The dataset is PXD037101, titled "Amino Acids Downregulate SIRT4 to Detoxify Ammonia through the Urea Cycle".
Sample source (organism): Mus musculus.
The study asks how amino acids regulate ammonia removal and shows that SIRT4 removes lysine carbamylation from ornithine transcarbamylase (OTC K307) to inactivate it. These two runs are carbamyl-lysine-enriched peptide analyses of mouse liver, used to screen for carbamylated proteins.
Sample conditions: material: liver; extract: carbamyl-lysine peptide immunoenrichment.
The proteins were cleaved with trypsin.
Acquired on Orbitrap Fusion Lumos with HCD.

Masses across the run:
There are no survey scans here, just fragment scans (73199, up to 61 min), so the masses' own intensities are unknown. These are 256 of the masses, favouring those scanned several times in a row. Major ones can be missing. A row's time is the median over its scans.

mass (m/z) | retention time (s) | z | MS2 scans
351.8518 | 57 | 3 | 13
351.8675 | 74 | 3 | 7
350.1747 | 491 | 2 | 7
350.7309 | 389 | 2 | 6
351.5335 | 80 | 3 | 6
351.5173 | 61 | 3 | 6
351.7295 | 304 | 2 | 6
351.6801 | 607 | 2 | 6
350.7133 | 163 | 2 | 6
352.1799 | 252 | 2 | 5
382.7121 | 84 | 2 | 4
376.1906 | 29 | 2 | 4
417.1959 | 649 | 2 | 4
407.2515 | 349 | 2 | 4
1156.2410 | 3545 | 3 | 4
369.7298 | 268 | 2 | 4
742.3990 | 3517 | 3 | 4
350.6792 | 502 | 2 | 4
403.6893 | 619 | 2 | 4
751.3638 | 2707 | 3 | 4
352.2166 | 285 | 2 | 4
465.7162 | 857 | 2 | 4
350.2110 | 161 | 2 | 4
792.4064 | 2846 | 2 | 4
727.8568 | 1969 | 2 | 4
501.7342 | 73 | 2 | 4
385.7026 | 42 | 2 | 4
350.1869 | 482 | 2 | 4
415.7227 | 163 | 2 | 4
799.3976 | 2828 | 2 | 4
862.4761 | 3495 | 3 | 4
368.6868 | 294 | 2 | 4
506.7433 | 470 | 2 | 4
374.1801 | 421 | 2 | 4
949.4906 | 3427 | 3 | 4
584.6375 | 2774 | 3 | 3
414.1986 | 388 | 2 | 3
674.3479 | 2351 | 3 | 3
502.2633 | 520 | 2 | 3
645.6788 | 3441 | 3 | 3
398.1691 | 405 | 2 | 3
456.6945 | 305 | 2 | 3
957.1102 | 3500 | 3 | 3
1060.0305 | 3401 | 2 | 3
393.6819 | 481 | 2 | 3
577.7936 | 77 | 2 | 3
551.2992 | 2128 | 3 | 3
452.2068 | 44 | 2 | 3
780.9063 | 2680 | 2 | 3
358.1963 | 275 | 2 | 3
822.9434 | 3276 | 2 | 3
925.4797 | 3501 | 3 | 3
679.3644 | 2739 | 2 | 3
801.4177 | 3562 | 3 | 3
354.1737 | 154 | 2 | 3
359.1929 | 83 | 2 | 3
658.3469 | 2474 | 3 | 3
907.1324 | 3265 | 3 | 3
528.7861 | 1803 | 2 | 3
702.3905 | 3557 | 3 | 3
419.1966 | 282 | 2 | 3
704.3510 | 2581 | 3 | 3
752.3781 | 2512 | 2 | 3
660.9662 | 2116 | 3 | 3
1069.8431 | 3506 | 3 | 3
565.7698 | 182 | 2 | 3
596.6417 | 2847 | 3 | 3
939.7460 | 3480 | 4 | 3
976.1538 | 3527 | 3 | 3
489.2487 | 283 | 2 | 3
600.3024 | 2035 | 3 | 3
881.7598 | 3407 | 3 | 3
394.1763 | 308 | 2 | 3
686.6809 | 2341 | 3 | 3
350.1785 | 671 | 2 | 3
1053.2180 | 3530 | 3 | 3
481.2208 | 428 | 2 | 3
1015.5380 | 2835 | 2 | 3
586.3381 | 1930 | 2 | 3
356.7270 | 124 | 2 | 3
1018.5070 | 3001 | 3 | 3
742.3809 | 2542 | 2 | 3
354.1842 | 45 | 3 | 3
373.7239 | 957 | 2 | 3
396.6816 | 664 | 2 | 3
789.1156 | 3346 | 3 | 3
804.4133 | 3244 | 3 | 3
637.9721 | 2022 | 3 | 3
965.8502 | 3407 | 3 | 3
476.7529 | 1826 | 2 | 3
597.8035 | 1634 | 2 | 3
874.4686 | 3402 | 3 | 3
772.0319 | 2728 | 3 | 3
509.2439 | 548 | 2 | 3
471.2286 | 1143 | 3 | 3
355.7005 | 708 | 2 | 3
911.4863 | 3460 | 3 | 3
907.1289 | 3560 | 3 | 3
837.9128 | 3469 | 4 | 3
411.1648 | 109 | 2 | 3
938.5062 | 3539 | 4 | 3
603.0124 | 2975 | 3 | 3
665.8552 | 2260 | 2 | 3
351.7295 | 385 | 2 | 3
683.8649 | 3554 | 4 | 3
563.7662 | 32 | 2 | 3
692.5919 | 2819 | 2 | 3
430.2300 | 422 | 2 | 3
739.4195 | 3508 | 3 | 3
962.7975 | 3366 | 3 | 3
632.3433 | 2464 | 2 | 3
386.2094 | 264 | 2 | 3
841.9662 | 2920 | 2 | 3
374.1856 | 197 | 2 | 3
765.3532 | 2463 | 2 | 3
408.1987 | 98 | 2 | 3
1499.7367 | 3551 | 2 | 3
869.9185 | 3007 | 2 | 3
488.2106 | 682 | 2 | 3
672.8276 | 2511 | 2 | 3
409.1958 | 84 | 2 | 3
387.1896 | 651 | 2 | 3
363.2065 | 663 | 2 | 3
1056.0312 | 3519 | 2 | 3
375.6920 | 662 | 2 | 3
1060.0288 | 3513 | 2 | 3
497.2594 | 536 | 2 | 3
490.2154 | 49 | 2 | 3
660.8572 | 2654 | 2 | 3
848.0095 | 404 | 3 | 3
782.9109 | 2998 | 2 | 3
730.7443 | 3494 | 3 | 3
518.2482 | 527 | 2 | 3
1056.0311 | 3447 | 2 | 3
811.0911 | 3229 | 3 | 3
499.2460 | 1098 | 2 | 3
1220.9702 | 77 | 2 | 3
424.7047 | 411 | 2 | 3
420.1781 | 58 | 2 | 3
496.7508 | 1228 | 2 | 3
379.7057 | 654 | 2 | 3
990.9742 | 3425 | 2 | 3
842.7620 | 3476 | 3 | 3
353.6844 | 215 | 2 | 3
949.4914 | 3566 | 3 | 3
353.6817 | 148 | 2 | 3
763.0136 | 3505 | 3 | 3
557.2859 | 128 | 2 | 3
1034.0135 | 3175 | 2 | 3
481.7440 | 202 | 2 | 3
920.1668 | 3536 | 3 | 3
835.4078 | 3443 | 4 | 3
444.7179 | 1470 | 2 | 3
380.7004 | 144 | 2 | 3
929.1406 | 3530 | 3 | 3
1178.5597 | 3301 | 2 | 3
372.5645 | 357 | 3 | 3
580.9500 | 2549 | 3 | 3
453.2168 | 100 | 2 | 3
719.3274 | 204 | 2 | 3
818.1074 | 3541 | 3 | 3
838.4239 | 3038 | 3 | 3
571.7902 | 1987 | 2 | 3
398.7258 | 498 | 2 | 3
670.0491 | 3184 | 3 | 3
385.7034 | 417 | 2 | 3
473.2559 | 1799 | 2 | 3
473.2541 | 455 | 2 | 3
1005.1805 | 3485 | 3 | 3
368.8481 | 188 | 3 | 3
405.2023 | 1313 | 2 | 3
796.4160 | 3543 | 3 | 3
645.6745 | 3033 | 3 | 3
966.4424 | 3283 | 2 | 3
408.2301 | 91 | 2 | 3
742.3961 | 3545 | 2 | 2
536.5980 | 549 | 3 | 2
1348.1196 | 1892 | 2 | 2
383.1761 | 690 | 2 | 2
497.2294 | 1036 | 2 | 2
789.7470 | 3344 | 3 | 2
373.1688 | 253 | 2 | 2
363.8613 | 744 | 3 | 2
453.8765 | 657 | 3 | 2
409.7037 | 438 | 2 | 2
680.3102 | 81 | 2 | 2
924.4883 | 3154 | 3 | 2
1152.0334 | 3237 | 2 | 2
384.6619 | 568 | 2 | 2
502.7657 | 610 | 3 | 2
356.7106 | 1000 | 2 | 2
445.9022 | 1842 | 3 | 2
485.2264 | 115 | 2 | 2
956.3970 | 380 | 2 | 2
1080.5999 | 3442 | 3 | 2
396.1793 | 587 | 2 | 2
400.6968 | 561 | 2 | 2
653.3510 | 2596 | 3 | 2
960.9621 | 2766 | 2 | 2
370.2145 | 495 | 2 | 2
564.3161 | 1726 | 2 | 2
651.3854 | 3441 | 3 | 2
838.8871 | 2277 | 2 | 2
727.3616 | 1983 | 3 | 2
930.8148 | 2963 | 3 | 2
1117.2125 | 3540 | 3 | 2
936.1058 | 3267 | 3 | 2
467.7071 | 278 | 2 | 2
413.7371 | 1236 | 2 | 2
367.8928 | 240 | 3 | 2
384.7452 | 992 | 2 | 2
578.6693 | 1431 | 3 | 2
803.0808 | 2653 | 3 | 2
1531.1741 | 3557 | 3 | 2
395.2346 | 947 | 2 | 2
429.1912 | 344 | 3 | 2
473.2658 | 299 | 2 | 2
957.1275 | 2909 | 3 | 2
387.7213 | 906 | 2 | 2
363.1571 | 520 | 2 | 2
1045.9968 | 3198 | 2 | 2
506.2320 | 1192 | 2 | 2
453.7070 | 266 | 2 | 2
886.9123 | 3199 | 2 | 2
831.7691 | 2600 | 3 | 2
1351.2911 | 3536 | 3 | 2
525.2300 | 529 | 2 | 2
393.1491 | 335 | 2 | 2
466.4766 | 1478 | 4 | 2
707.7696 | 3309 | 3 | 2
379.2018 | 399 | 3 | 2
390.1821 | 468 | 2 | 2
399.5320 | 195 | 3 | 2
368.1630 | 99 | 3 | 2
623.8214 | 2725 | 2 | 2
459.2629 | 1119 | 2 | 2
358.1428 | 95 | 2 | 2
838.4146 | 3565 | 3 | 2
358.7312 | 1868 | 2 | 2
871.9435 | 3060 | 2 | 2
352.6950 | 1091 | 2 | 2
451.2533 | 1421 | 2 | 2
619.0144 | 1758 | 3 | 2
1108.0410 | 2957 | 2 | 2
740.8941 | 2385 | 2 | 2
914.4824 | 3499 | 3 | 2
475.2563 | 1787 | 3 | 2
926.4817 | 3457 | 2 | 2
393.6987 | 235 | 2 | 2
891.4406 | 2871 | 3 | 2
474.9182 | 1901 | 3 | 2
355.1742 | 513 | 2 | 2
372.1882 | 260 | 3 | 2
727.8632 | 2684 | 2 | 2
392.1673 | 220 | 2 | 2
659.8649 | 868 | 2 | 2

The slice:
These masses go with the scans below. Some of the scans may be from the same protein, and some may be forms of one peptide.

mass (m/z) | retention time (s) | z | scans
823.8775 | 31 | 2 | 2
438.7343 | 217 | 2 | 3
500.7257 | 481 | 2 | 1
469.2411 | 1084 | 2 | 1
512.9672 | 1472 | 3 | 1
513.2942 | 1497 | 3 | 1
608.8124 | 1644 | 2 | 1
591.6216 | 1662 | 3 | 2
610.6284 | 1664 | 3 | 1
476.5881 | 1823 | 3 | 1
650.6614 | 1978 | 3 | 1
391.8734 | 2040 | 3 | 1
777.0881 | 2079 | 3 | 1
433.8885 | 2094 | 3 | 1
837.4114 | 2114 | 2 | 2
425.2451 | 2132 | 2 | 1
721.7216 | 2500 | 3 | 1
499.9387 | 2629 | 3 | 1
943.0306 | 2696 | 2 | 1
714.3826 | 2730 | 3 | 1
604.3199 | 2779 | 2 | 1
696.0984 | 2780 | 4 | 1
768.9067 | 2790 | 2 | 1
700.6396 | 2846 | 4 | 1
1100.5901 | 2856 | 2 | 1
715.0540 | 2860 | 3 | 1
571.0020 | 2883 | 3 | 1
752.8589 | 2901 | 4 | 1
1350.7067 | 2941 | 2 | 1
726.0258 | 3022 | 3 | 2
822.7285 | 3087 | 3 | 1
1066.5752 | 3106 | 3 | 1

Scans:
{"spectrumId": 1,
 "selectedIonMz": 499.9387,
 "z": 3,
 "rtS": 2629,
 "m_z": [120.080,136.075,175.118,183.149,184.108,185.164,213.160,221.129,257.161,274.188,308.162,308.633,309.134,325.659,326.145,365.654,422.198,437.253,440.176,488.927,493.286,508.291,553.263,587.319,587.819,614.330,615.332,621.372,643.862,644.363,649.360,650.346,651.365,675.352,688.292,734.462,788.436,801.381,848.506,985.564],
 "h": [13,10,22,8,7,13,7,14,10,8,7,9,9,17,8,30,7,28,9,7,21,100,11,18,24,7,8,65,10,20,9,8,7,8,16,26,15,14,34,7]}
Top hit: NPLGMHNLLAYVR [almost certain]
Identified fragments: 136.075 imm. Y, 175.118 y1+, 184.108 a2+, 257.161 y2-NH3+, 274.188 y2+, 308.162 b3-NH3+, 325.659 b6++, 437.253 y3+, 440.176 int(GMHN), 493.286 y8++, 508.291 y4+, 587.319 y10++, 587.819 y10++ isotope, 621.372 y5+, 643.862 y11++, 734.462 y6+, 848.506 y7+, 985.564 y8+

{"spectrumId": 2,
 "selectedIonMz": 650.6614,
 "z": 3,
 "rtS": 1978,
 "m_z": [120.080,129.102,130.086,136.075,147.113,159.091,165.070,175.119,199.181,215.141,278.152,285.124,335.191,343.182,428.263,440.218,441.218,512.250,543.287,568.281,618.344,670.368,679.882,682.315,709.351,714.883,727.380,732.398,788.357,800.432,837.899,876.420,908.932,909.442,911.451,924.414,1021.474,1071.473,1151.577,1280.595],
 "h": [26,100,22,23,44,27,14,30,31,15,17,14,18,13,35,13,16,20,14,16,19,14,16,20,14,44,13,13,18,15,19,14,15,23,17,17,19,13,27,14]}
Top hit: KFSAVHEFQNLHAMYK [almost certain]
Identified fragments: 120.080 imm. F, 129.102 y1-H2O+, 130.086 y1-NH3+, 136.075 imm. Y, 147.113 y1+, 441.218 y3+, 512.250 y4+, 670.368 b6+, 709.351 y11++, 837.899 y14++, 911.451 y15++, 1151.577 y9+, 1280.595 y10+

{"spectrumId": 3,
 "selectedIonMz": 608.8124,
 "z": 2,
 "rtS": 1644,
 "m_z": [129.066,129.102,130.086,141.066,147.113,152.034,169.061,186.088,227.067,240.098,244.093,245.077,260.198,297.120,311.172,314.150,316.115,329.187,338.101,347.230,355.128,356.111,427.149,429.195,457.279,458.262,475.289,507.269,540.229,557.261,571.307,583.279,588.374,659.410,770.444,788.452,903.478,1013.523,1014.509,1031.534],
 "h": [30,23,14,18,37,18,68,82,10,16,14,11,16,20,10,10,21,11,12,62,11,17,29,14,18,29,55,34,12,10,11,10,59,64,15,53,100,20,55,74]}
Top hit: GQQDEALQSLK [almost certain]
Identified fragments: 129.102 y1-H2O+, 130.086 y1-NH3+, 147.113 y1+, 169.061 b2-NH3+, 186.088 b2+, 227.067 int(DE-H2O), 244.093 int(QD), 245.077 int(DE), 260.198 y2+, 297.120 b3-NH3+, 314.150 b3+, 316.115 int(DEA), 347.230 y3+, 429.195 int(DEAL), 457.279 y4-H2O+, 458.262 y4-NH3+, 475.289 y4+, 507.269 y9-H2O++, 588.374 y5+, 659.410 y6+, 770.444 y7-H2O+, 788.452 y7+, 903.478 y8+, 1013.523 y9-H2O+, 1014.509 y9-NH3+, 1031.534 y9+

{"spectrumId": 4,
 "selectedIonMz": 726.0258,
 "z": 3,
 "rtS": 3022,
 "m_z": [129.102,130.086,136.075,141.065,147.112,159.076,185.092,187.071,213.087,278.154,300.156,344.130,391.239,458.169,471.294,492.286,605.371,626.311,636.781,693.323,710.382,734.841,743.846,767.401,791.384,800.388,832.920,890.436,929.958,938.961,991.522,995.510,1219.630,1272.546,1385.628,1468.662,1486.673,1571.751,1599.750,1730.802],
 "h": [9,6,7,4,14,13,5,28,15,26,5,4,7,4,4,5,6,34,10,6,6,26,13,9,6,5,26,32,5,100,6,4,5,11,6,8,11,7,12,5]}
Top hit: GEIPDMNSILDRDDLTIMK [almost certain]
Identified fragments: 129.102 y1-H2O+, 130.086 y1-NH3+, 147.112 y1+, 159.076 a2+, 185.092 int(PD-CO), 187.071 b2+, 213.087 int(PD), 278.154 y2+, 300.156 b3+, 344.130 int(PDM), 391.239 y3+, 458.169 int(PDMN), 492.286 y4+, 605.371 y5+, 626.311 y16+++, 710.382 y12++, 767.401 y13++, 832.920 y14++, 890.436 y15++, 929.958 y16-H2O++, 938.961 y16++, 991.522 y8+, 995.510 y17++, 1219.630 y10+

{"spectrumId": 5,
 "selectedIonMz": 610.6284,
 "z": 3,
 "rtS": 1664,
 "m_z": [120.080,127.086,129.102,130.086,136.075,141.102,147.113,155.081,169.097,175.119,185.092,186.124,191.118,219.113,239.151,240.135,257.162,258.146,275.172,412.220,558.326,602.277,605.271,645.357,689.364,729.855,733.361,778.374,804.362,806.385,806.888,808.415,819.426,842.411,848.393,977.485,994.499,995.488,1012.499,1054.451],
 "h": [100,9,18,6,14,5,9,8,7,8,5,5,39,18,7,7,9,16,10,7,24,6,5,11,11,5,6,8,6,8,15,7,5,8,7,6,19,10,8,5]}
Top hit: FAGPYDK[Carbamidomethyl]GEYSPSVQK [less likely]
Identified fragments: 120.080 imm. F, 127.086 int(GP-CO), 129.102 y1-H2O+, 130.086 y1-NH3+, 136.075 imm. Y, 147.113 y1+, 155.081 int(GP), 185.092 int(SP), 191.118 a2+, 219.113 b2+, 257.162 y2-H2O+, 258.146 y2-NH3+, 275.172 y2+, 412.220 int(PSVQ), 558.326 y5+, 645.357 y6+, 806.385 y14++, 806.888 y14++ isotope, 808.415 y7+

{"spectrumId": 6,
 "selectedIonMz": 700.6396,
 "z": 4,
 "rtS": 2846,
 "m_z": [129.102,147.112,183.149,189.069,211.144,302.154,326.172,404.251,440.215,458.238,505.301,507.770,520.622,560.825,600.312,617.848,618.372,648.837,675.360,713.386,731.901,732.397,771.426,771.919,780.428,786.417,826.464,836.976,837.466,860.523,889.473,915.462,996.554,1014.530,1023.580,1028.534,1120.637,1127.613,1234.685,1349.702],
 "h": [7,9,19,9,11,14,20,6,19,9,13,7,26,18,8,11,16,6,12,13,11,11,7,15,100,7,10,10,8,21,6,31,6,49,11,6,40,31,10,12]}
Top hit: MGLINKEEVLLPLDNPYGK[Carbamidomethyl]ITGTVK [more likely than not]
Identified fragments: 129.102 y1-H2O+, 147.112 y1+, 183.149 int(LP-CO), 189.069 b2+, 211.144 int(LP), 302.154 b3+, 326.172 int(PLD), 404.251 y4+, 440.215 int(PLDN), 458.238 b8++, 505.301 y5+, 507.770 b9++, 520.622 y14+++, 560.825 y10++, 617.848 y11++, 675.360 y12++, 731.901 y13++, 732.397 y13++ isotope, 771.426 y14-H2O++, 771.919 y14-NH3++, 780.428 y14++, 786.417 b7+, 836.976 y15++, 860.523 y8+, 915.462 b8+, 1014.530 b9+, 1023.580 y9+, 1120.637 y10+, 1127.613 b10+, 1234.685 y11+, 1349.702 y12+

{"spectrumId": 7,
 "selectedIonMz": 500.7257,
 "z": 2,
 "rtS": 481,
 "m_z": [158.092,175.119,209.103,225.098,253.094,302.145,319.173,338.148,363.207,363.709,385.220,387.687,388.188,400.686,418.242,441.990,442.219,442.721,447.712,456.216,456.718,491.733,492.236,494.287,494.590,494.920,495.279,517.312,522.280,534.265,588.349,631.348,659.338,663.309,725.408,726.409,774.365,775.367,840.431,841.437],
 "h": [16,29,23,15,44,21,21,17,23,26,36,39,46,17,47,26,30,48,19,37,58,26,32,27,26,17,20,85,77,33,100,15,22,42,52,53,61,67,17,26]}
Top hit: [Acetyl]-SAHEAGSSGR [almost certain]
Identified fragments: 158.092 y1-NH3+, 175.119 y1+, 302.145 y3-NH3+, 319.173 y3+, 338.148 b3+, 400.686 y8++, 534.265 y6+, 663.309 y7+

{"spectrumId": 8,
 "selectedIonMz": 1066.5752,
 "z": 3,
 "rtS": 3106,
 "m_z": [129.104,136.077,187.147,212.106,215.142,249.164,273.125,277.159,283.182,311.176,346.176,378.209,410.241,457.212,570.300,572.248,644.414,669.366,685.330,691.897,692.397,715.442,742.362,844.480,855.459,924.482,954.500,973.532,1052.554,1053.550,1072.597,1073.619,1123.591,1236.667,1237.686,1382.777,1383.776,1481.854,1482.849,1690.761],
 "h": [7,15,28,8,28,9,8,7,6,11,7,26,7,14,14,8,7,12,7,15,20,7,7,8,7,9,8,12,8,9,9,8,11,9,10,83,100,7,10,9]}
Top hit: TIYISGQVGLDPSSGQLVPGGVVEEAK[Carbamidomethyl]QALK [less likely]
Identified fragments: 129.104 y1-H2O+, 136.077 imm. Y, 187.147 a2+, 212.106 int(PGG), 215.142 b2+, 249.164 int(IY-CO), 277.159 int(IY), 311.176 int(VPGG), 378.209 b3+, 410.241 int(PGGVV), 644.414 y5+, 691.897 y13++, 692.397 y13++ isotope, 715.442 y6+, 844.480 y7+, 973.532 y8+, 1072.597 y9+, 1382.777 y13+, 1383.776 y13+ isotope, 1481.854 y14+, 1482.849 y14+ isotope

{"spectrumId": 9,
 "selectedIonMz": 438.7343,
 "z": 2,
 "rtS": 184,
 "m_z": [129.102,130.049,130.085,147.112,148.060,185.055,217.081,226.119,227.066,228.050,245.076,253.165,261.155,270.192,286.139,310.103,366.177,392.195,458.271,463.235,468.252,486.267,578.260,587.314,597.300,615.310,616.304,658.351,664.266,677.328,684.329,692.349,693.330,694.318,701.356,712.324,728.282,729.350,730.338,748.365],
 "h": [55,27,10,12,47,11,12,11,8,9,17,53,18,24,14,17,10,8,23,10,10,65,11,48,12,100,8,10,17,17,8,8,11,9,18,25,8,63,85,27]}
Top hit: KAVDAMNK [highly likely]
Identified fragments: 129.102 y1-H2O+, 130.085 y1-NH3+, 147.112 y1+, 261.155 y2+, 366.177 y7-NH3++, 392.195 y3+, 463.235 y4+, 578.260 y5+, 616.304 b6+, 677.328 y6+, 748.365 y7+

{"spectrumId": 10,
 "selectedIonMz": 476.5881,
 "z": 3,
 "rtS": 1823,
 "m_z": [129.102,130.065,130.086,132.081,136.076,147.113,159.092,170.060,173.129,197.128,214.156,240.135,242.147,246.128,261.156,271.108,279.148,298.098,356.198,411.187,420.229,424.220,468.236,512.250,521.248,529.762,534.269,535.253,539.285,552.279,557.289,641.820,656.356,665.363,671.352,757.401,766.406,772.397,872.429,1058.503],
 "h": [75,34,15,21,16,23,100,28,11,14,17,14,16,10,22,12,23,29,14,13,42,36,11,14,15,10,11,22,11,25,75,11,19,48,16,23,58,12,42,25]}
Top hit: KQLWDTVHC[Carbamidomethyl]LK [almost certain]
Identified fragments: 129.102 y1-H2O+, 130.086 y1-NH3+, 147.113 y1+, 159.092 imm. W, 240.135 b2-NH3+, 279.148 y4++, 298.098 int(HC[Carbamidomethyl]), 420.229 y3+, 521.248 y8-NH3++, 529.762 y8++, 557.289 y4+, 641.820 y10-NH3++, 656.356 y5+, 671.352 b5+, 757.401 y6+, 772.397 b6+, 872.429 y7+, 1058.503 y8+
Apparently also in the isolation window: WTIQYNK (2+, m/z 476.75): 261.156 y2+, 424.220 y3+, 552.279 y4+, 665.363 y5+, 766.406 y6+

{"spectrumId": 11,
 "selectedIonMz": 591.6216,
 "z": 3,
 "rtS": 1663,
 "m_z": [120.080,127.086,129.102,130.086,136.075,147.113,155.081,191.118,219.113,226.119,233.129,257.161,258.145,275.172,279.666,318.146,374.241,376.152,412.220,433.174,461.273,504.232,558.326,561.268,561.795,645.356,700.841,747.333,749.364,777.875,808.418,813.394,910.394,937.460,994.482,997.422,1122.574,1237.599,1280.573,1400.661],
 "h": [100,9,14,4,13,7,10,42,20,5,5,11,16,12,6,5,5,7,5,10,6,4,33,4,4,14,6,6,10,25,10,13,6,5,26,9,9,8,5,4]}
Top hit: FAGPYDKGEYSPSVQK [almost certain]
Identified fragments: 120.080 imm. F, 127.086 int(GP-CO), 129.102 y1-H2O+, 130.086 y1-NH3+, 136.075 imm. Y, 147.113 y1+, 155.081 int(GP), 191.118 a2+, 219.113 b2+, 226.119 int(AGP), 257.161 y2-H2O+, 258.145 y2-NH3+, 275.172 y2+, 279.666 y5++, 318.146 int(GPY), 374.241 y3+, 376.152 int(PYD), 412.220 int(PSVQ), 433.174 int(GPYD), 461.273 y4+, 558.326 y5+, 561.268 int(PYDKG), 561.795 y10++, 645.356 y6+, 700.841 y12++, 749.364 y13++, 777.875 y14++, 808.418 y7+, 813.394 y15++, 937.460 y8+, 994.482 y9+, 1122.574 y10+, 1237.599 y11+, 1400.661 y12+

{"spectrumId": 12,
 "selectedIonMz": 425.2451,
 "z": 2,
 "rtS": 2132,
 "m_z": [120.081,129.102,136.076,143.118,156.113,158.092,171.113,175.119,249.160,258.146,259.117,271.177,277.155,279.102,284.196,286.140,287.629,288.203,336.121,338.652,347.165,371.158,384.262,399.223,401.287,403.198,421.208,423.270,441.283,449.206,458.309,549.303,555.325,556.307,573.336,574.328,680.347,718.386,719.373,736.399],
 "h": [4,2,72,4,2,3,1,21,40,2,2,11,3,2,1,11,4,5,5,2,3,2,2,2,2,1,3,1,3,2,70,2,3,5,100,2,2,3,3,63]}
Top hit: LYDGLLR [almost certain]
Identified fragments: 136.076 imm. Y, 143.118 int(GL-CO), 158.092 y1-NH3+, 171.113 int(GL), 175.119 y1+, 249.160 a2+, 271.177 y2-NH3+, 277.155 b2+, 284.196 int(GLL), 286.140 int(DGL), 288.203 y2+, 336.121 int(YDG), 384.262 y3-NH3+, 399.223 int(DGLL), 401.287 y3+, 421.208 a4+, 441.283 y4-NH3+, 449.206 b4+, 458.309 y4+, 555.325 y5-H2O+, 556.307 y5-NH3+, 573.336 y5+, 718.386 y6-H2O+, 719.373 y6-NH3+, 736.399 y6+

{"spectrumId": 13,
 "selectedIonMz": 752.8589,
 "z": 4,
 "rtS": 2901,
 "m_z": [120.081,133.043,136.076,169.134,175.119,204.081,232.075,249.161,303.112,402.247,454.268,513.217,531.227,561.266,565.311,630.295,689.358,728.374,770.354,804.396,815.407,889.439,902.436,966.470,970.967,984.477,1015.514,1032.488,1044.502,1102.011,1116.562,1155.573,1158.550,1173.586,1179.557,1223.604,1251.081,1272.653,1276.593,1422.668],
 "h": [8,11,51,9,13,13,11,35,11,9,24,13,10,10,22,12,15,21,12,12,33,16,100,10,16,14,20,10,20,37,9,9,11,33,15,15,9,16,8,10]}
Top hit: YLC[Carbamidomethyl]AANIDFYNQLDKFDIDKEAGER [almost certain]
Identified fragments: 120.081 imm. F, 133.043 imm. C(cam), 136.076 imm. Y, 175.119 y1+, 204.081 int(C[Carbamidomethyl]A-CO), 232.075 int(C[Carbamidomethyl]A), 249.161 a2+, 303.112 int(C[Carbamidomethyl]AA), 561.266 y5+, 689.358 y6+, 804.396 y7+, 889.439 y15++, 902.436 b23+++, 970.967 y16++, 1032.488 y9+, 1044.502 y17++, 1102.011 y18++, 1158.550 y19++, 1179.557 y10+, 1251.081 y21++, 1422.668 y12+

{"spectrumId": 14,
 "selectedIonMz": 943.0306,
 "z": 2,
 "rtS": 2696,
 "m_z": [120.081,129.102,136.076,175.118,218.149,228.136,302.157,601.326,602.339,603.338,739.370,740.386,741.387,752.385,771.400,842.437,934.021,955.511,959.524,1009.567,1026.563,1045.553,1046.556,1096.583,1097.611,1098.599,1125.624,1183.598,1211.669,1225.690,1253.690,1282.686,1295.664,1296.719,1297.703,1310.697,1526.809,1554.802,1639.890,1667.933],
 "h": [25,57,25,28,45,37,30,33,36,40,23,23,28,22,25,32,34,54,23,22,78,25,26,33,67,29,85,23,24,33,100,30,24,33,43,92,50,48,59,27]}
Top hit: GSRVEIEAIAVQGPFIKA [almost certain]
Identified fragments: 120.081 imm. F, 218.149 y2+, 771.400 b7+, 842.437 b8+, 934.021 p-H2O++, 955.511 b9+, 1026.563 b10+, 1125.624 b11+, 1225.690 y12-H2O+, 1253.690 b12+, 1310.697 b13+, 1554.802 b15+, 1667.933 b16+

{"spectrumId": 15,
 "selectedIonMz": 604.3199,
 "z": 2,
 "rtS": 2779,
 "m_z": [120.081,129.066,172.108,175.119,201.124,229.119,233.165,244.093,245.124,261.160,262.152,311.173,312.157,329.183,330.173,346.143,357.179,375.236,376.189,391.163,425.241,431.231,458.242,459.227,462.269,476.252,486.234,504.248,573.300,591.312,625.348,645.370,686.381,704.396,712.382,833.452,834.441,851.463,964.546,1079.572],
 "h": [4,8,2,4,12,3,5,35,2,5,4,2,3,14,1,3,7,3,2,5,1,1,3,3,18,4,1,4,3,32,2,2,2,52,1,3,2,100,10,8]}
Top hit: GADIFLESLSR [almost certain]
Identified fragments: 120.081 imm. F, 129.066 b2+, 175.119 y1+, 201.124 int(SL), 229.119 int(DI), 233.165 int(IF-CO), 244.093 b3+, 245.124 y2-NH3+, 261.160 int(IF), 262.152 y2+, 329.183 a4+, 357.179 b4+, 375.236 y3+, 376.189 int(DIF), 462.269 y4+, 476.252 a5+, 486.234 b5-H2O+, 504.248 b5+, 573.300 y5-H2O+, 591.312 y5+, 686.381 y6-H2O+, 704.396 y6+, 833.452 y7-H2O+, 834.441 y7-NH3+, 851.463 y7+, 964.546 y8+, 1079.572 y9+

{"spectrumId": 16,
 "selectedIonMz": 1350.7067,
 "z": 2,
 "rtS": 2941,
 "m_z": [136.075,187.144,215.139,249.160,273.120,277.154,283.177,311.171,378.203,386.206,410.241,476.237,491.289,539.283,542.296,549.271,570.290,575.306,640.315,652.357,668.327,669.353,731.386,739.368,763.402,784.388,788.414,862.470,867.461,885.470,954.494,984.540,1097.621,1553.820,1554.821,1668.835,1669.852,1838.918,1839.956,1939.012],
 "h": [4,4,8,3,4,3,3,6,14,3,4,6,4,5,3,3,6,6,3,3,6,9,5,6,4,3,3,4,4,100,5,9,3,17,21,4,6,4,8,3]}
Top hit: TIYISGQVGLDPSSGQLVPGGVVEEAK [almost certain]
Identified fragments: 136.075 imm. Y, 187.144 a2+, 215.139 b2+, 249.160 int(IY-CO), 273.120 int(SGQ), 277.154 int(IY), 311.171 int(VPGG), 378.203 b3+, 386.206 int(ISGQ), 410.241 int(PGGVV), 476.237 y4+, 491.289 b4+, 539.283 int(PGGVVE), 570.290 int(PSSGQL), 575.306 y5+, 763.402 b7+, 788.414 y8+, 862.470 b8+, 867.461 y9-H2O+, 885.470 y9+, 984.540 y10+, 1097.621 y11+, 1553.820 y16+, 1554.821 y16+ isotope, 1668.835 y17+, 1669.852 y17+ isotope

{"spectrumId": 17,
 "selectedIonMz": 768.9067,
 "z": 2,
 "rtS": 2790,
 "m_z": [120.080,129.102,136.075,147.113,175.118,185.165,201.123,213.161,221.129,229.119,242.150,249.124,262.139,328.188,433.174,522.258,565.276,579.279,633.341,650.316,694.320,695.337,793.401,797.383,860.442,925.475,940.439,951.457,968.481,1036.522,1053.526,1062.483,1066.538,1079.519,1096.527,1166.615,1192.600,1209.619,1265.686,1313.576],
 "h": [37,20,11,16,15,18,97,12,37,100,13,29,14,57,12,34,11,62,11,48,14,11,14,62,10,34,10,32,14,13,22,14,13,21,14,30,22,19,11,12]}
Top hit: DIVLQK[Carbamyl]FAGPYDK [highly likely]
Identified fragments: 120.080 imm. F, 129.102 y1-H2O+, 136.075 imm. Y, 147.113 y1+, 185.165 int(IV-CO), 201.123 a2+, 213.161 int(IV), 229.119 b2+, 242.150 int(LQ), 262.139 y2+, 328.188 b3+, 433.174 int(GPYD), 522.258 y4+, 579.279 y5+, 650.316 y6+, 797.383 y7+, 951.457 y8-NH3+, 968.481 y8+, 1079.519 y9-NH3+, 1096.527 y9+, 1192.600 y10-NH3+, 1209.619 y10+

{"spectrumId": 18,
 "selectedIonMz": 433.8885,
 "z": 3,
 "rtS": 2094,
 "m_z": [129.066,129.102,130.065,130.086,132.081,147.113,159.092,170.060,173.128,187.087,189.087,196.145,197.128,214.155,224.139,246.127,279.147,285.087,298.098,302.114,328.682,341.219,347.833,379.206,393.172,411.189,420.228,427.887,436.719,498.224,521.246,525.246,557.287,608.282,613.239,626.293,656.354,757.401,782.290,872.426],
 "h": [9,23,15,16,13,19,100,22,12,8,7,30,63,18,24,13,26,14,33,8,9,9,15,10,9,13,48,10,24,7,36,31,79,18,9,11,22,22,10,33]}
Against scan 10, the neutral mass is about 128.10 Da lighter. Shared peaks include that scan's y1+, y3+, y4+, y4++, y5+, y6+ and y7+.
Top hit: QLWDTVHC[Carbamidomethyl]LK [almost certain]
Identified fragments: 129.102 y1-H2O+, 130.086 y1-NH3+, 147.113 y1+, 159.092 imm. W, 214.155 a2+, 224.139 b2-H2O+, 279.147 y4++, 298.098 int(HC[Carbamidomethyl]), 302.114 int(WD), 328.682 y5++, 379.206 y6++, 420.228 y3+, 427.887 p-H2O+++, 436.719 y7++, 521.246 y8-NH3++, 525.246 b4-H2O+, 557.287 y4+, 626.293 b5-H2O+, 656.354 y5+, 757.401 y6+, 872.426 y7+

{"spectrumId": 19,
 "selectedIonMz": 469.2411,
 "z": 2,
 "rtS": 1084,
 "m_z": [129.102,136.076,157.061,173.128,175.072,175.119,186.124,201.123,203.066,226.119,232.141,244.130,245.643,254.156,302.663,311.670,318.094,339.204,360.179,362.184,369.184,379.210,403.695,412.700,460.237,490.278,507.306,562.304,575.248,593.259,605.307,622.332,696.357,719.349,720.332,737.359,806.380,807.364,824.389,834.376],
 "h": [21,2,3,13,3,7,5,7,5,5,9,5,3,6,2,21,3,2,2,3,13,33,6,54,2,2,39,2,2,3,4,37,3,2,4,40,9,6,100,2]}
Top hit: ISDDKFGR [almost certain]
Identified fragments: 173.128 a2+, 175.072 int(SD-CO), 175.119 y1+, 201.123 b2+, 203.066 int(SD), 232.141 y2+, 244.130 int(DK), 245.643 y4-NH3++, 254.156 y4++, 302.663 y5-H2O++, 311.670 y5++, 318.094 int(SDD), 360.179 y6-H2O++, 362.184 y3-NH3+, 369.184 y6++, 379.210 y3+, 403.695 y7-H2O++, 412.700 y7++, 460.237 p-H2O++, 490.278 y4-NH3+, 507.306 y4+, 605.307 y5-NH3+, 622.332 y5+, 719.349 y6-H2O+, 720.332 y6-NH3+, 737.359 y6+, 806.380 y7-H2O+, 807.364 y7-NH3+, 824.389 y7+

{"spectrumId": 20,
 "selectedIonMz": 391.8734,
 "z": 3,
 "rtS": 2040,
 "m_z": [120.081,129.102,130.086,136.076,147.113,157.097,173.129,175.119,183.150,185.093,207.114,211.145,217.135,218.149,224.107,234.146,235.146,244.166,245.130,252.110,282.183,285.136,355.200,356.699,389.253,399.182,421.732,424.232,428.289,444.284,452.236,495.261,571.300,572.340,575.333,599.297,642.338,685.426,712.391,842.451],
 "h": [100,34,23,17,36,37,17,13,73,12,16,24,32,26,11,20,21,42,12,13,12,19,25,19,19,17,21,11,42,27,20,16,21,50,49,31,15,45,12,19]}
Top hit: SPFSLNHFPK [almost certain]
Identified fragments: 120.081 imm. F, 129.102 y1-H2O+, 130.086 y1-NH3+, 147.113 y1+, 157.097 a2+, 185.093 b2+, 244.166 y2+, 399.182 int(NHF), 421.732 y7++, 495.261 y8++, 642.338 y5+, 842.451 y7+

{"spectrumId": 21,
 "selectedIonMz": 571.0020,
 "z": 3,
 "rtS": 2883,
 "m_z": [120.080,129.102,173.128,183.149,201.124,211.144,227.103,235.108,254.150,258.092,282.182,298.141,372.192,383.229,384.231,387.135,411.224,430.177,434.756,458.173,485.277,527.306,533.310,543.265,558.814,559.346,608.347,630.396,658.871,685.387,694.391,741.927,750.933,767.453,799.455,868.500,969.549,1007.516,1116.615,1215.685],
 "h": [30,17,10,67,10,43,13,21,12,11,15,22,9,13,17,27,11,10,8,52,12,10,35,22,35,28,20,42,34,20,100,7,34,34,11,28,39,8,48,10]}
Top hit: LPIATVFTTHATLLGR [almost certain]
Identified fragments: 120.080 imm. F, 173.128 int(TV-CO), 183.149 a2+, 201.124 int(TV), 211.144 b2+, 282.182 int(PIA), 383.229 int(PIAT), 384.231 y7++, 434.756 y8++, 485.277 y9++, 533.310 y15+++, 558.814 y10++, 608.347 y11++, 630.396 y6+, 658.871 y12++, 685.387 y13-H2O++, 694.391 y13++, 741.927 y14-H2O++, 750.933 y14++, 767.453 y7+, 799.455 y15++, 868.500 y8+, 969.549 y9+, 1116.615 y10+, 1215.685 y11+

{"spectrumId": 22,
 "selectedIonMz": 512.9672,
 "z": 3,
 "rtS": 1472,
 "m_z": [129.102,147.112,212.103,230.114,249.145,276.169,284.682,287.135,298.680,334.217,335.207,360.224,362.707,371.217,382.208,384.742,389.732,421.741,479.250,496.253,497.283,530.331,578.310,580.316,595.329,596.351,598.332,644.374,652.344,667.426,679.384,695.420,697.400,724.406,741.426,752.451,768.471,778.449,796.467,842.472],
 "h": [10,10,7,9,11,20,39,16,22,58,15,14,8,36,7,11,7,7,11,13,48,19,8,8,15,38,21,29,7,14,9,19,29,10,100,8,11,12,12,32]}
Top hit: RKPDVVTPNGLNVK [almost certain]
Identified fragments: 129.102 y1-H2O+, 147.112 y1+, 212.103 int(PN), 249.145 b4++, 298.680 b5++, 360.224 y3+, 362.707 y7-NH3++, 371.217 y7++, 382.208 int(PNGL), 389.732 b7-H2O++, 421.741 y8++, 496.253 int(PNGLN), 497.283 b4+, 530.331 y5+, 596.351 b5+, 644.374 y6+, 667.426 a6+, 695.420 b6+, 724.406 y7-NH3+, 741.426 y7+, 768.471 a7+, 796.467 b7+, 842.472 y8+

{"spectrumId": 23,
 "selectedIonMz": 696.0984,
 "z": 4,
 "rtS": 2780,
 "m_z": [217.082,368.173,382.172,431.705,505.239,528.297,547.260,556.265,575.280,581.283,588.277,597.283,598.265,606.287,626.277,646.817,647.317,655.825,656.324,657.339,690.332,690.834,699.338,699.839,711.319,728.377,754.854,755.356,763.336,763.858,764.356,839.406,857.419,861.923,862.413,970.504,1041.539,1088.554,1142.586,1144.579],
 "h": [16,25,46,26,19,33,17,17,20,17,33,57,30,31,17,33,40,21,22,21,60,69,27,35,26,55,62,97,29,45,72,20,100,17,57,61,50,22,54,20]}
Top hit: ASVHC[Carbamidomethyl]AHVFTTVSEITAIEAEHMLK [almost certain]
Identified fragments: 217.082 int(SE), 382.172 b7++, 431.705 b8++, 505.239 b9++, 528.297 y4+, 597.283 b11-H2O++, 606.287 b11++, 626.277 b6+, 646.817 b12-H2O++, 647.317 b12-H2O++ isotope, 655.825 b12++, 656.324 b12++ isotope, 657.339 y5+, 690.332 b13-H2O++, 690.834 b13-H2O++ isotope, 699.338 b13++, 699.839 b13++ isotope, 728.377 y6+, 754.854 b14-H2O++, 755.356 b14-H2O++ isotope, 763.336 b7+, 763.858 b14++, 764.356 b14++ isotope, 839.406 y7-H2O+, 857.419 y7+, 861.923 b16-H2O++, 862.413 b8+, 970.504 y8+, 1041.539 y9+, 1142.586 y10+

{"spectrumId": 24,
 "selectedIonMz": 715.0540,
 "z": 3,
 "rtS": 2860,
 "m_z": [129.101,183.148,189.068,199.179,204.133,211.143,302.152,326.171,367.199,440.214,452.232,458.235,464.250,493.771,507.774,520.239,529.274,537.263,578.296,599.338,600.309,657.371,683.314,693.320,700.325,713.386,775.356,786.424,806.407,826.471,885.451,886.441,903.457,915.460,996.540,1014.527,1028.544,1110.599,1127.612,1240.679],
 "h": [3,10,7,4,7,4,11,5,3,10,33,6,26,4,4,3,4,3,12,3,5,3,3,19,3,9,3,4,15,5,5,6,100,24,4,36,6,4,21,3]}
Top hit: MGLINKEEVLLPLDNPYGK [almost certain]
Identified fragments: 129.101 y1-H2O+, 183.148 int(LP-CO), 189.068 b2+, 204.133 y2+, 211.143 int(LP), 302.152 b3+, 326.171 int(PLD), 367.199 y3+, 440.214 int(PLDN), 452.232 y8++, 458.235 b8++, 464.250 y4+, 507.774 b9++, 529.274 b5+, 537.263 int(PLDNP), 578.296 y5+, 657.371 b6+, 693.320 y6+, 700.325 int(PLDNPY), 786.424 b7+, 806.407 y7+, 885.451 y8-H2O+, 886.441 y8-NH3+, 903.457 y8+, 915.460 b8+, 1014.527 b9+, 1110.599 b10-NH3+, 1127.612 b10+, 1240.679 b11+

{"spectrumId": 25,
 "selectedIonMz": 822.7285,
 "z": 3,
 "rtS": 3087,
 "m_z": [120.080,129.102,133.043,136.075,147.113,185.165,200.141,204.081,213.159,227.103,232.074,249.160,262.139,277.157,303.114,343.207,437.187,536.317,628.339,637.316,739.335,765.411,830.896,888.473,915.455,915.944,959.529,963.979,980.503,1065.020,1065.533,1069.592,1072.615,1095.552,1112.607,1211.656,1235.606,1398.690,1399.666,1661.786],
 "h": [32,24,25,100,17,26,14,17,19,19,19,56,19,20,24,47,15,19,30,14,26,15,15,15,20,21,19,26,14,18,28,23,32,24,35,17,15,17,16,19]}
Compared with scan 13, this peptide measures about 542.24 Da lighter. Moved by the same mass, divided by the ion's charge: that scan's y6+ to 147.113 (y1+ here), y10+ to 637.316 (y5+ here), y18++ to 830.896 (y13++ here).
Top hit: YLC[Carbamidomethyl]AANIDFYNQLDKFDIDK [highly likely]
Identified fragments: 120.080 imm. F, 129.102 y1-H2O+, 133.043 imm. C(cam), 136.075 imm. Y, 147.113 y1+, 249.160 a2+, 262.139 y2+, 277.157 b2+, 303.114 int(C[Carbamidomethyl]AA), 437.187 b3+, 637.316 y5+, 765.411 y6+, 830.896 y13++, 1235.606 y10+, 1398.690 y11+

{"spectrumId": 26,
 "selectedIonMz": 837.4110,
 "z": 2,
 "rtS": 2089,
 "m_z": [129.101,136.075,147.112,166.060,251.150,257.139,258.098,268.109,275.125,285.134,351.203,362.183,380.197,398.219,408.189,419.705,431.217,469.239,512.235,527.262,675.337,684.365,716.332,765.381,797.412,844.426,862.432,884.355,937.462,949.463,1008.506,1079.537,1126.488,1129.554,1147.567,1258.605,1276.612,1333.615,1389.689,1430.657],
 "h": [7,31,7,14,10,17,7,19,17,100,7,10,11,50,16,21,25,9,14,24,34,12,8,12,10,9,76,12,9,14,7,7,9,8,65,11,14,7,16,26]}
Top hit: FHLEPTSPPTTDGFK [almost certain]
Identified fragments: 129.101 y1-H2O+, 147.112 y1+, 251.150 int(HL), 257.139 a2+, 285.134 b2+, 351.203 y3+, 398.219 b3+, 512.235 int(PPTTD), 527.262 b4+, 765.381 y7+, 844.426 y8-H2O+, 862.432 y8+, 949.463 y9+, 1129.554 y11-H2O+, 1147.567 y11+, 1258.605 y12-H2O+, 1276.612 y12+, 1389.689 y13+

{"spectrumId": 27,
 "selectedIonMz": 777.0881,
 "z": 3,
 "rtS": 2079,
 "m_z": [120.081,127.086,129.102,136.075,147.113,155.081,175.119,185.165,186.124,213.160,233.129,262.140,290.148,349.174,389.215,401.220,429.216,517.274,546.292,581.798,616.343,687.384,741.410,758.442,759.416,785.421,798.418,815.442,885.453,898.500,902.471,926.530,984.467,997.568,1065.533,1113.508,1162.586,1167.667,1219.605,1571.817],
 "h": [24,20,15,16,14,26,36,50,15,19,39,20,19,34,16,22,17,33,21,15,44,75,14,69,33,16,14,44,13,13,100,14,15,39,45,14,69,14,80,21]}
Top hit: VISTTK[Carbamidomethyl]APAAIGPYSQAVQVDR [more likely than not]
Identified fragments: 127.086 int(GP-CO), 136.075 imm. Y, 155.081 int(GP), 175.119 y1+, 185.165 a2+, 213.160 b2+, 290.148 y2+, 389.215 y3+, 517.274 y4+, 581.798 y10++, 616.343 y5+, 687.384 y6+, 741.410 b7-NH3+, 758.442 b7+, 798.418 y7-NH3+, 815.442 y7+, 885.453 y8-NH3+, 902.471 y8+, 926.530 b9+, 997.568 b10+, 1065.533 y9+, 1162.586 y10+, 1167.667 b12+, 1219.605 y11+, 1571.817 y15+

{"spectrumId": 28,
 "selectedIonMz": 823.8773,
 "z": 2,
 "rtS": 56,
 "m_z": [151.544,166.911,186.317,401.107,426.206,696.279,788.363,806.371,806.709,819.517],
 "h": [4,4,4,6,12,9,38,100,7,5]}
Top hit: EGKYEQAIEC[Carbamidomethyl]YTR [about even]
Identified fragments: 788.363 b7-H2O+, 806.371 b7+

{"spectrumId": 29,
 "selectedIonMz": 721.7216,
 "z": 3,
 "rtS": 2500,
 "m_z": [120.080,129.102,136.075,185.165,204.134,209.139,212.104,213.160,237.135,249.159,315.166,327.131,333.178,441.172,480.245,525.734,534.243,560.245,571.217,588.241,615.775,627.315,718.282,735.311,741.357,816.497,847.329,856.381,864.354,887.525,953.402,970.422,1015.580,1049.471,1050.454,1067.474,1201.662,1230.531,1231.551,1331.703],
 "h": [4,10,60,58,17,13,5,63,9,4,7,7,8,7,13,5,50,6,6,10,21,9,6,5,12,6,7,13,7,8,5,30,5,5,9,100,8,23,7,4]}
Top hit: HVIAQFHEWQAGTGLILSR [highly likely]
Identified fragments: 120.080 imm. F, 209.139 a2+, 237.135 b2+, 816.497 y8+, 887.525 y9+, 1015.580 y10+, 1201.662 y11+
Apparently also in the isolation window: VLYPNDNFFEGK (2+, m/z 721.85): 204.134 y2+, 213.160 b2+, 333.178 y3+, 480.245 y4+, 741.357 y6+, 856.381 y7+, 970.422 y8+, 1067.474 y9+, 1230.531 y10+

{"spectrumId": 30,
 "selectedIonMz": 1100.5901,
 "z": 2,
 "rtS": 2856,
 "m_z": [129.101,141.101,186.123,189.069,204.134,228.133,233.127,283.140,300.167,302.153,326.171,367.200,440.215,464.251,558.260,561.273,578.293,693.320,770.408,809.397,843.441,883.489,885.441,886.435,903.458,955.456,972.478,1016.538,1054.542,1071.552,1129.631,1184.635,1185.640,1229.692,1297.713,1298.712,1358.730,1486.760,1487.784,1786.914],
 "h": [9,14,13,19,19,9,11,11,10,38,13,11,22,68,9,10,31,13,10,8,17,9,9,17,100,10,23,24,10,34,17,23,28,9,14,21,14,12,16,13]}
Relative to scan 24, this peptide measures about 57.03 Da heavier. Recurring here: that scan's b2+, b3+, y2+, y3+, y4+, y5+, y6+ and y8+. Shifted by that mass: that scan's b7+ to 843.441, b8+ to 972.478, b9+ to 1071.552, b10+ to 1184.635, b11+ to 1297.713.
Top hit: MGLINK[Carbamidomethyl]EEVLLPLDNPYGK [more likely than not]
Identified fragments: 129.101 y1-H2O+, 186.123 y2-H2O+, 189.069 b2+, 204.134 y2+, 228.133 int(IN), 300.167 int(NK[Carbamidomethyl]), 302.153 b3+, 326.171 int(PLD), 367.200 y3+, 440.215 int(PLDN), 464.251 y4+, 561.273 y5-NH3+, 578.293 y5+, 693.320 y6+, 843.441 b7+, 885.441 y8-H2O+, 886.435 y8-NH3+, 903.458 y8+, 955.456 b8-NH3+, 972.478 b8+, 1016.538 y9+, 1071.552 b9+, 1129.631 y10+, 1184.635 b10+, 1185.640 b10+ isotope, 1297.713 b11+, 1298.712 b11+ isotope, 1486.760 y13+

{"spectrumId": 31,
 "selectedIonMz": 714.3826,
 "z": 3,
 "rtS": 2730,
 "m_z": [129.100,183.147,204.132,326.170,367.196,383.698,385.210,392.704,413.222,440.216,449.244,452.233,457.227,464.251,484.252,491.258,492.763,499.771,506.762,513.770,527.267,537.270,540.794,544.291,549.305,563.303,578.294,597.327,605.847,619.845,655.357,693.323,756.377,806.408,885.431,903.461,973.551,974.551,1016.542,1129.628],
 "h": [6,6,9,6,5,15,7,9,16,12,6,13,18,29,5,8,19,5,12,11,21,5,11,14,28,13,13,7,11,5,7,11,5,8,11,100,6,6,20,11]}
Top hit: M[Oxidation]GLINKE[Dehydrated]EVLLPLDNPYGK [less likely] or M[Oxidation]GLINKEE[Dehydrated]VLLPLDNPYGK [less likely]
Localization is not certain.
Identified fragments (top candidate): 204.132 y2+, 326.170 int(PLD), 367.196 y3+, 383.698 b7-H2O++, 392.704 b7++, 413.222 b4-H2O+, 440.216 int(PLDN), 452.233 y8++, 457.227 b8++, 464.251 y4+, 499.771 y9-H2O++, 506.762 b9++, 527.267 b5-H2O+, 537.270 int(PLDNP), 563.303 b10++, 578.294 y5+, 605.847 y11-H2O++, 619.845 b11++, 655.357 b6-H2O+, 693.323 y6+, 806.408 y7+, 903.461 y8+, 1016.542 y9+, 1129.628 y10+

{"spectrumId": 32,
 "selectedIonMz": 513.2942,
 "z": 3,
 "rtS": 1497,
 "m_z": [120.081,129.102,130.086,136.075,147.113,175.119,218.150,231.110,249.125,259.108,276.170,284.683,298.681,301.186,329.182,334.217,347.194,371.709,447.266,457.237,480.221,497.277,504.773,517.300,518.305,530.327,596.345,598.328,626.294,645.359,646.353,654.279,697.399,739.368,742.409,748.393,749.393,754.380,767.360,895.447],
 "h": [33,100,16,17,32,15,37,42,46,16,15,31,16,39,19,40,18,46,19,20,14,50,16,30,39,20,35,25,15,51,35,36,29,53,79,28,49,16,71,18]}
Against scan 22, the neutral mass is about 0.98 Da heavier. Shared peaks include scan 22's b4+, b5+, b5++, y1+ and y5+. Moved by the same mass, divided by the ion's charge: that scan's y6+ to 645.359, y7+ to 742.409, y7++ to 371.709.
Top hit: RKPDVVTPN[Deamidated]GLNVK [highly likely]
Identified fragments: 129.102 y1-H2O+, 130.086 y1-NH3+, 147.113 y1+, 298.681 b5++, 371.709 y7++, 447.266 b8++, 497.277 b4+, 504.773 b9++, 530.327 y5+, 596.345 b5+, 645.359 y6+, 742.409 y7+

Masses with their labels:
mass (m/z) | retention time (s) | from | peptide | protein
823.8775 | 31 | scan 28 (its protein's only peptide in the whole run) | EGKYEQAIEC[Carbamidomethyl]YTR (uncertain) | Rpap3, if the peptide is right (rests on one peptide)
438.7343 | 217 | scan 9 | KAVDAMNK | Gys2
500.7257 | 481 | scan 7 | [Acetyl]-SAHEAGSSGR | Myo9b
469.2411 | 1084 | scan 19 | ISDDKFGR | Arcn1
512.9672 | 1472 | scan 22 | RKPDVVTPNGLNVK | Gys2
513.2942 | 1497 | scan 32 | RKPDVVTPN[Deamidated]GLNVK | Gys2
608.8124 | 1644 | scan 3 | GQQDEALQSLK | Ifit1
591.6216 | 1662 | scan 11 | FAGPYDKGEYSPSVQK | Uox
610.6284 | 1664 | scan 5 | FAGPYDK[Carbamidomethyl]GEYSPSVQK (only a guess) | Uox, if the peptide is right
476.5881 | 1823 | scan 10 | KQLWDTVHC[Carbamidomethyl]LK | Gys2
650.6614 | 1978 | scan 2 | KFSAVHEFQNLHAMYK | Gys2
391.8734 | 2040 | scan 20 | SPFSLNHFPK | Gys2
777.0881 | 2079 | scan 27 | VISTTK[Carbamidomethyl]APAAIGPYSQAVQVDR (uncertain) | Rida, if the peptide is right
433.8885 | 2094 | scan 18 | QLWDTVHC[Carbamidomethyl]LK | Gys2
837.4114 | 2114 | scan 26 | FHLEPTSPPTTDGFK | Gys2
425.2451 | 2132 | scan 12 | LYDGLLR | Gys2
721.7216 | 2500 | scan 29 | HVIAQFHEWQAGTGLILSR | Gys2
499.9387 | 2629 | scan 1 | NPLGMHNLLAYVR | Ifit1
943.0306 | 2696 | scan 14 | GSRVEIEAIAVQGPFIKA | Rida
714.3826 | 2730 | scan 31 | M[Oxidation]GLINKE[Dehydrated]EVLLPLDNPYGK (only a guess) | Uox, if the peptide is right
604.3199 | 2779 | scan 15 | GADIFLESLSR | Gys2
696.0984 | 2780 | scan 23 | ASVHC[Carbamidomethyl]AHVFTTVSEITAIEAEHMLK | Gys2
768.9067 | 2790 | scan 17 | DIVLQK[Carbamyl]FAGPYDK | Uox
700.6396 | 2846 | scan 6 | MGLINKEEVLLPLDNPYGK[Carbamidomethyl]ITGTVK (uncertain) | Uox, if the peptide is right
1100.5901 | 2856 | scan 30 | MGLINK[Carbamidomethyl]EEVLLPLDNPYGK (uncertain) | Uox, if the peptide is right
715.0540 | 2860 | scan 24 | MGLINKEEVLLPLDNPYGK | Uox
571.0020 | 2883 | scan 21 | LPIATVFTTHATLLGR | Gys2
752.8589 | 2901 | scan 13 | YLC[Carbamidomethyl]AANIDFYNQLDKFDIDKEAGER | Gys2
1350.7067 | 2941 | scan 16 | TIYISGQVGLDPSSGQLVPGGVVEEAK | Rida
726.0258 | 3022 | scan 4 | GEIPDMNSILDRDDLTIMK | Gys2
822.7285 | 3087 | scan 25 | YLC[Carbamidomethyl]AANIDFYNQLDKFDIDK | Gys2
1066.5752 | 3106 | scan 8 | TIYISGQVGLDPSSGQLVPGGVVEEAK[Carbamidomethyl]QALK (only a guess) | Rida, if the peptide is right

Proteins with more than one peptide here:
- Scans 1 and 3: 2 peptides of Antiviral innate immune response effector IFIT1 (Ifit1, Q64282). These scans cover residues 50-62 and 66-76 of its 463 residues.
- Scans 2, 4, 9, 10, 12, 13, 15, 18, 20, 21, 22, 23, 25, 26, 29 and 32: 15 peptides of Glycogen [starch] synthase, liver (Gys2, Q8VCB3). These scans cover residues 90-97, 174-192, 196-236, 247-301, 338-348, 387-397, 404-429, 621-635 and 684-693 of its 704 residues.
- Scans 11, 17 and 24: 3 peptides of Uricase (Uox, P25688). These scans cover residues 215-236 and 272-290 of its 303 residues. Scans 5, 6, 30 and 31 may belong here too.
- Scans 14 and 16: 2 peptides of 2-iminobutanoate/2-iminopropanoate deaminase (Rida, P52760). These scans cover residues 30-56 and 118-135 of its 135 residues. Scans 8 and 27 may belong here too.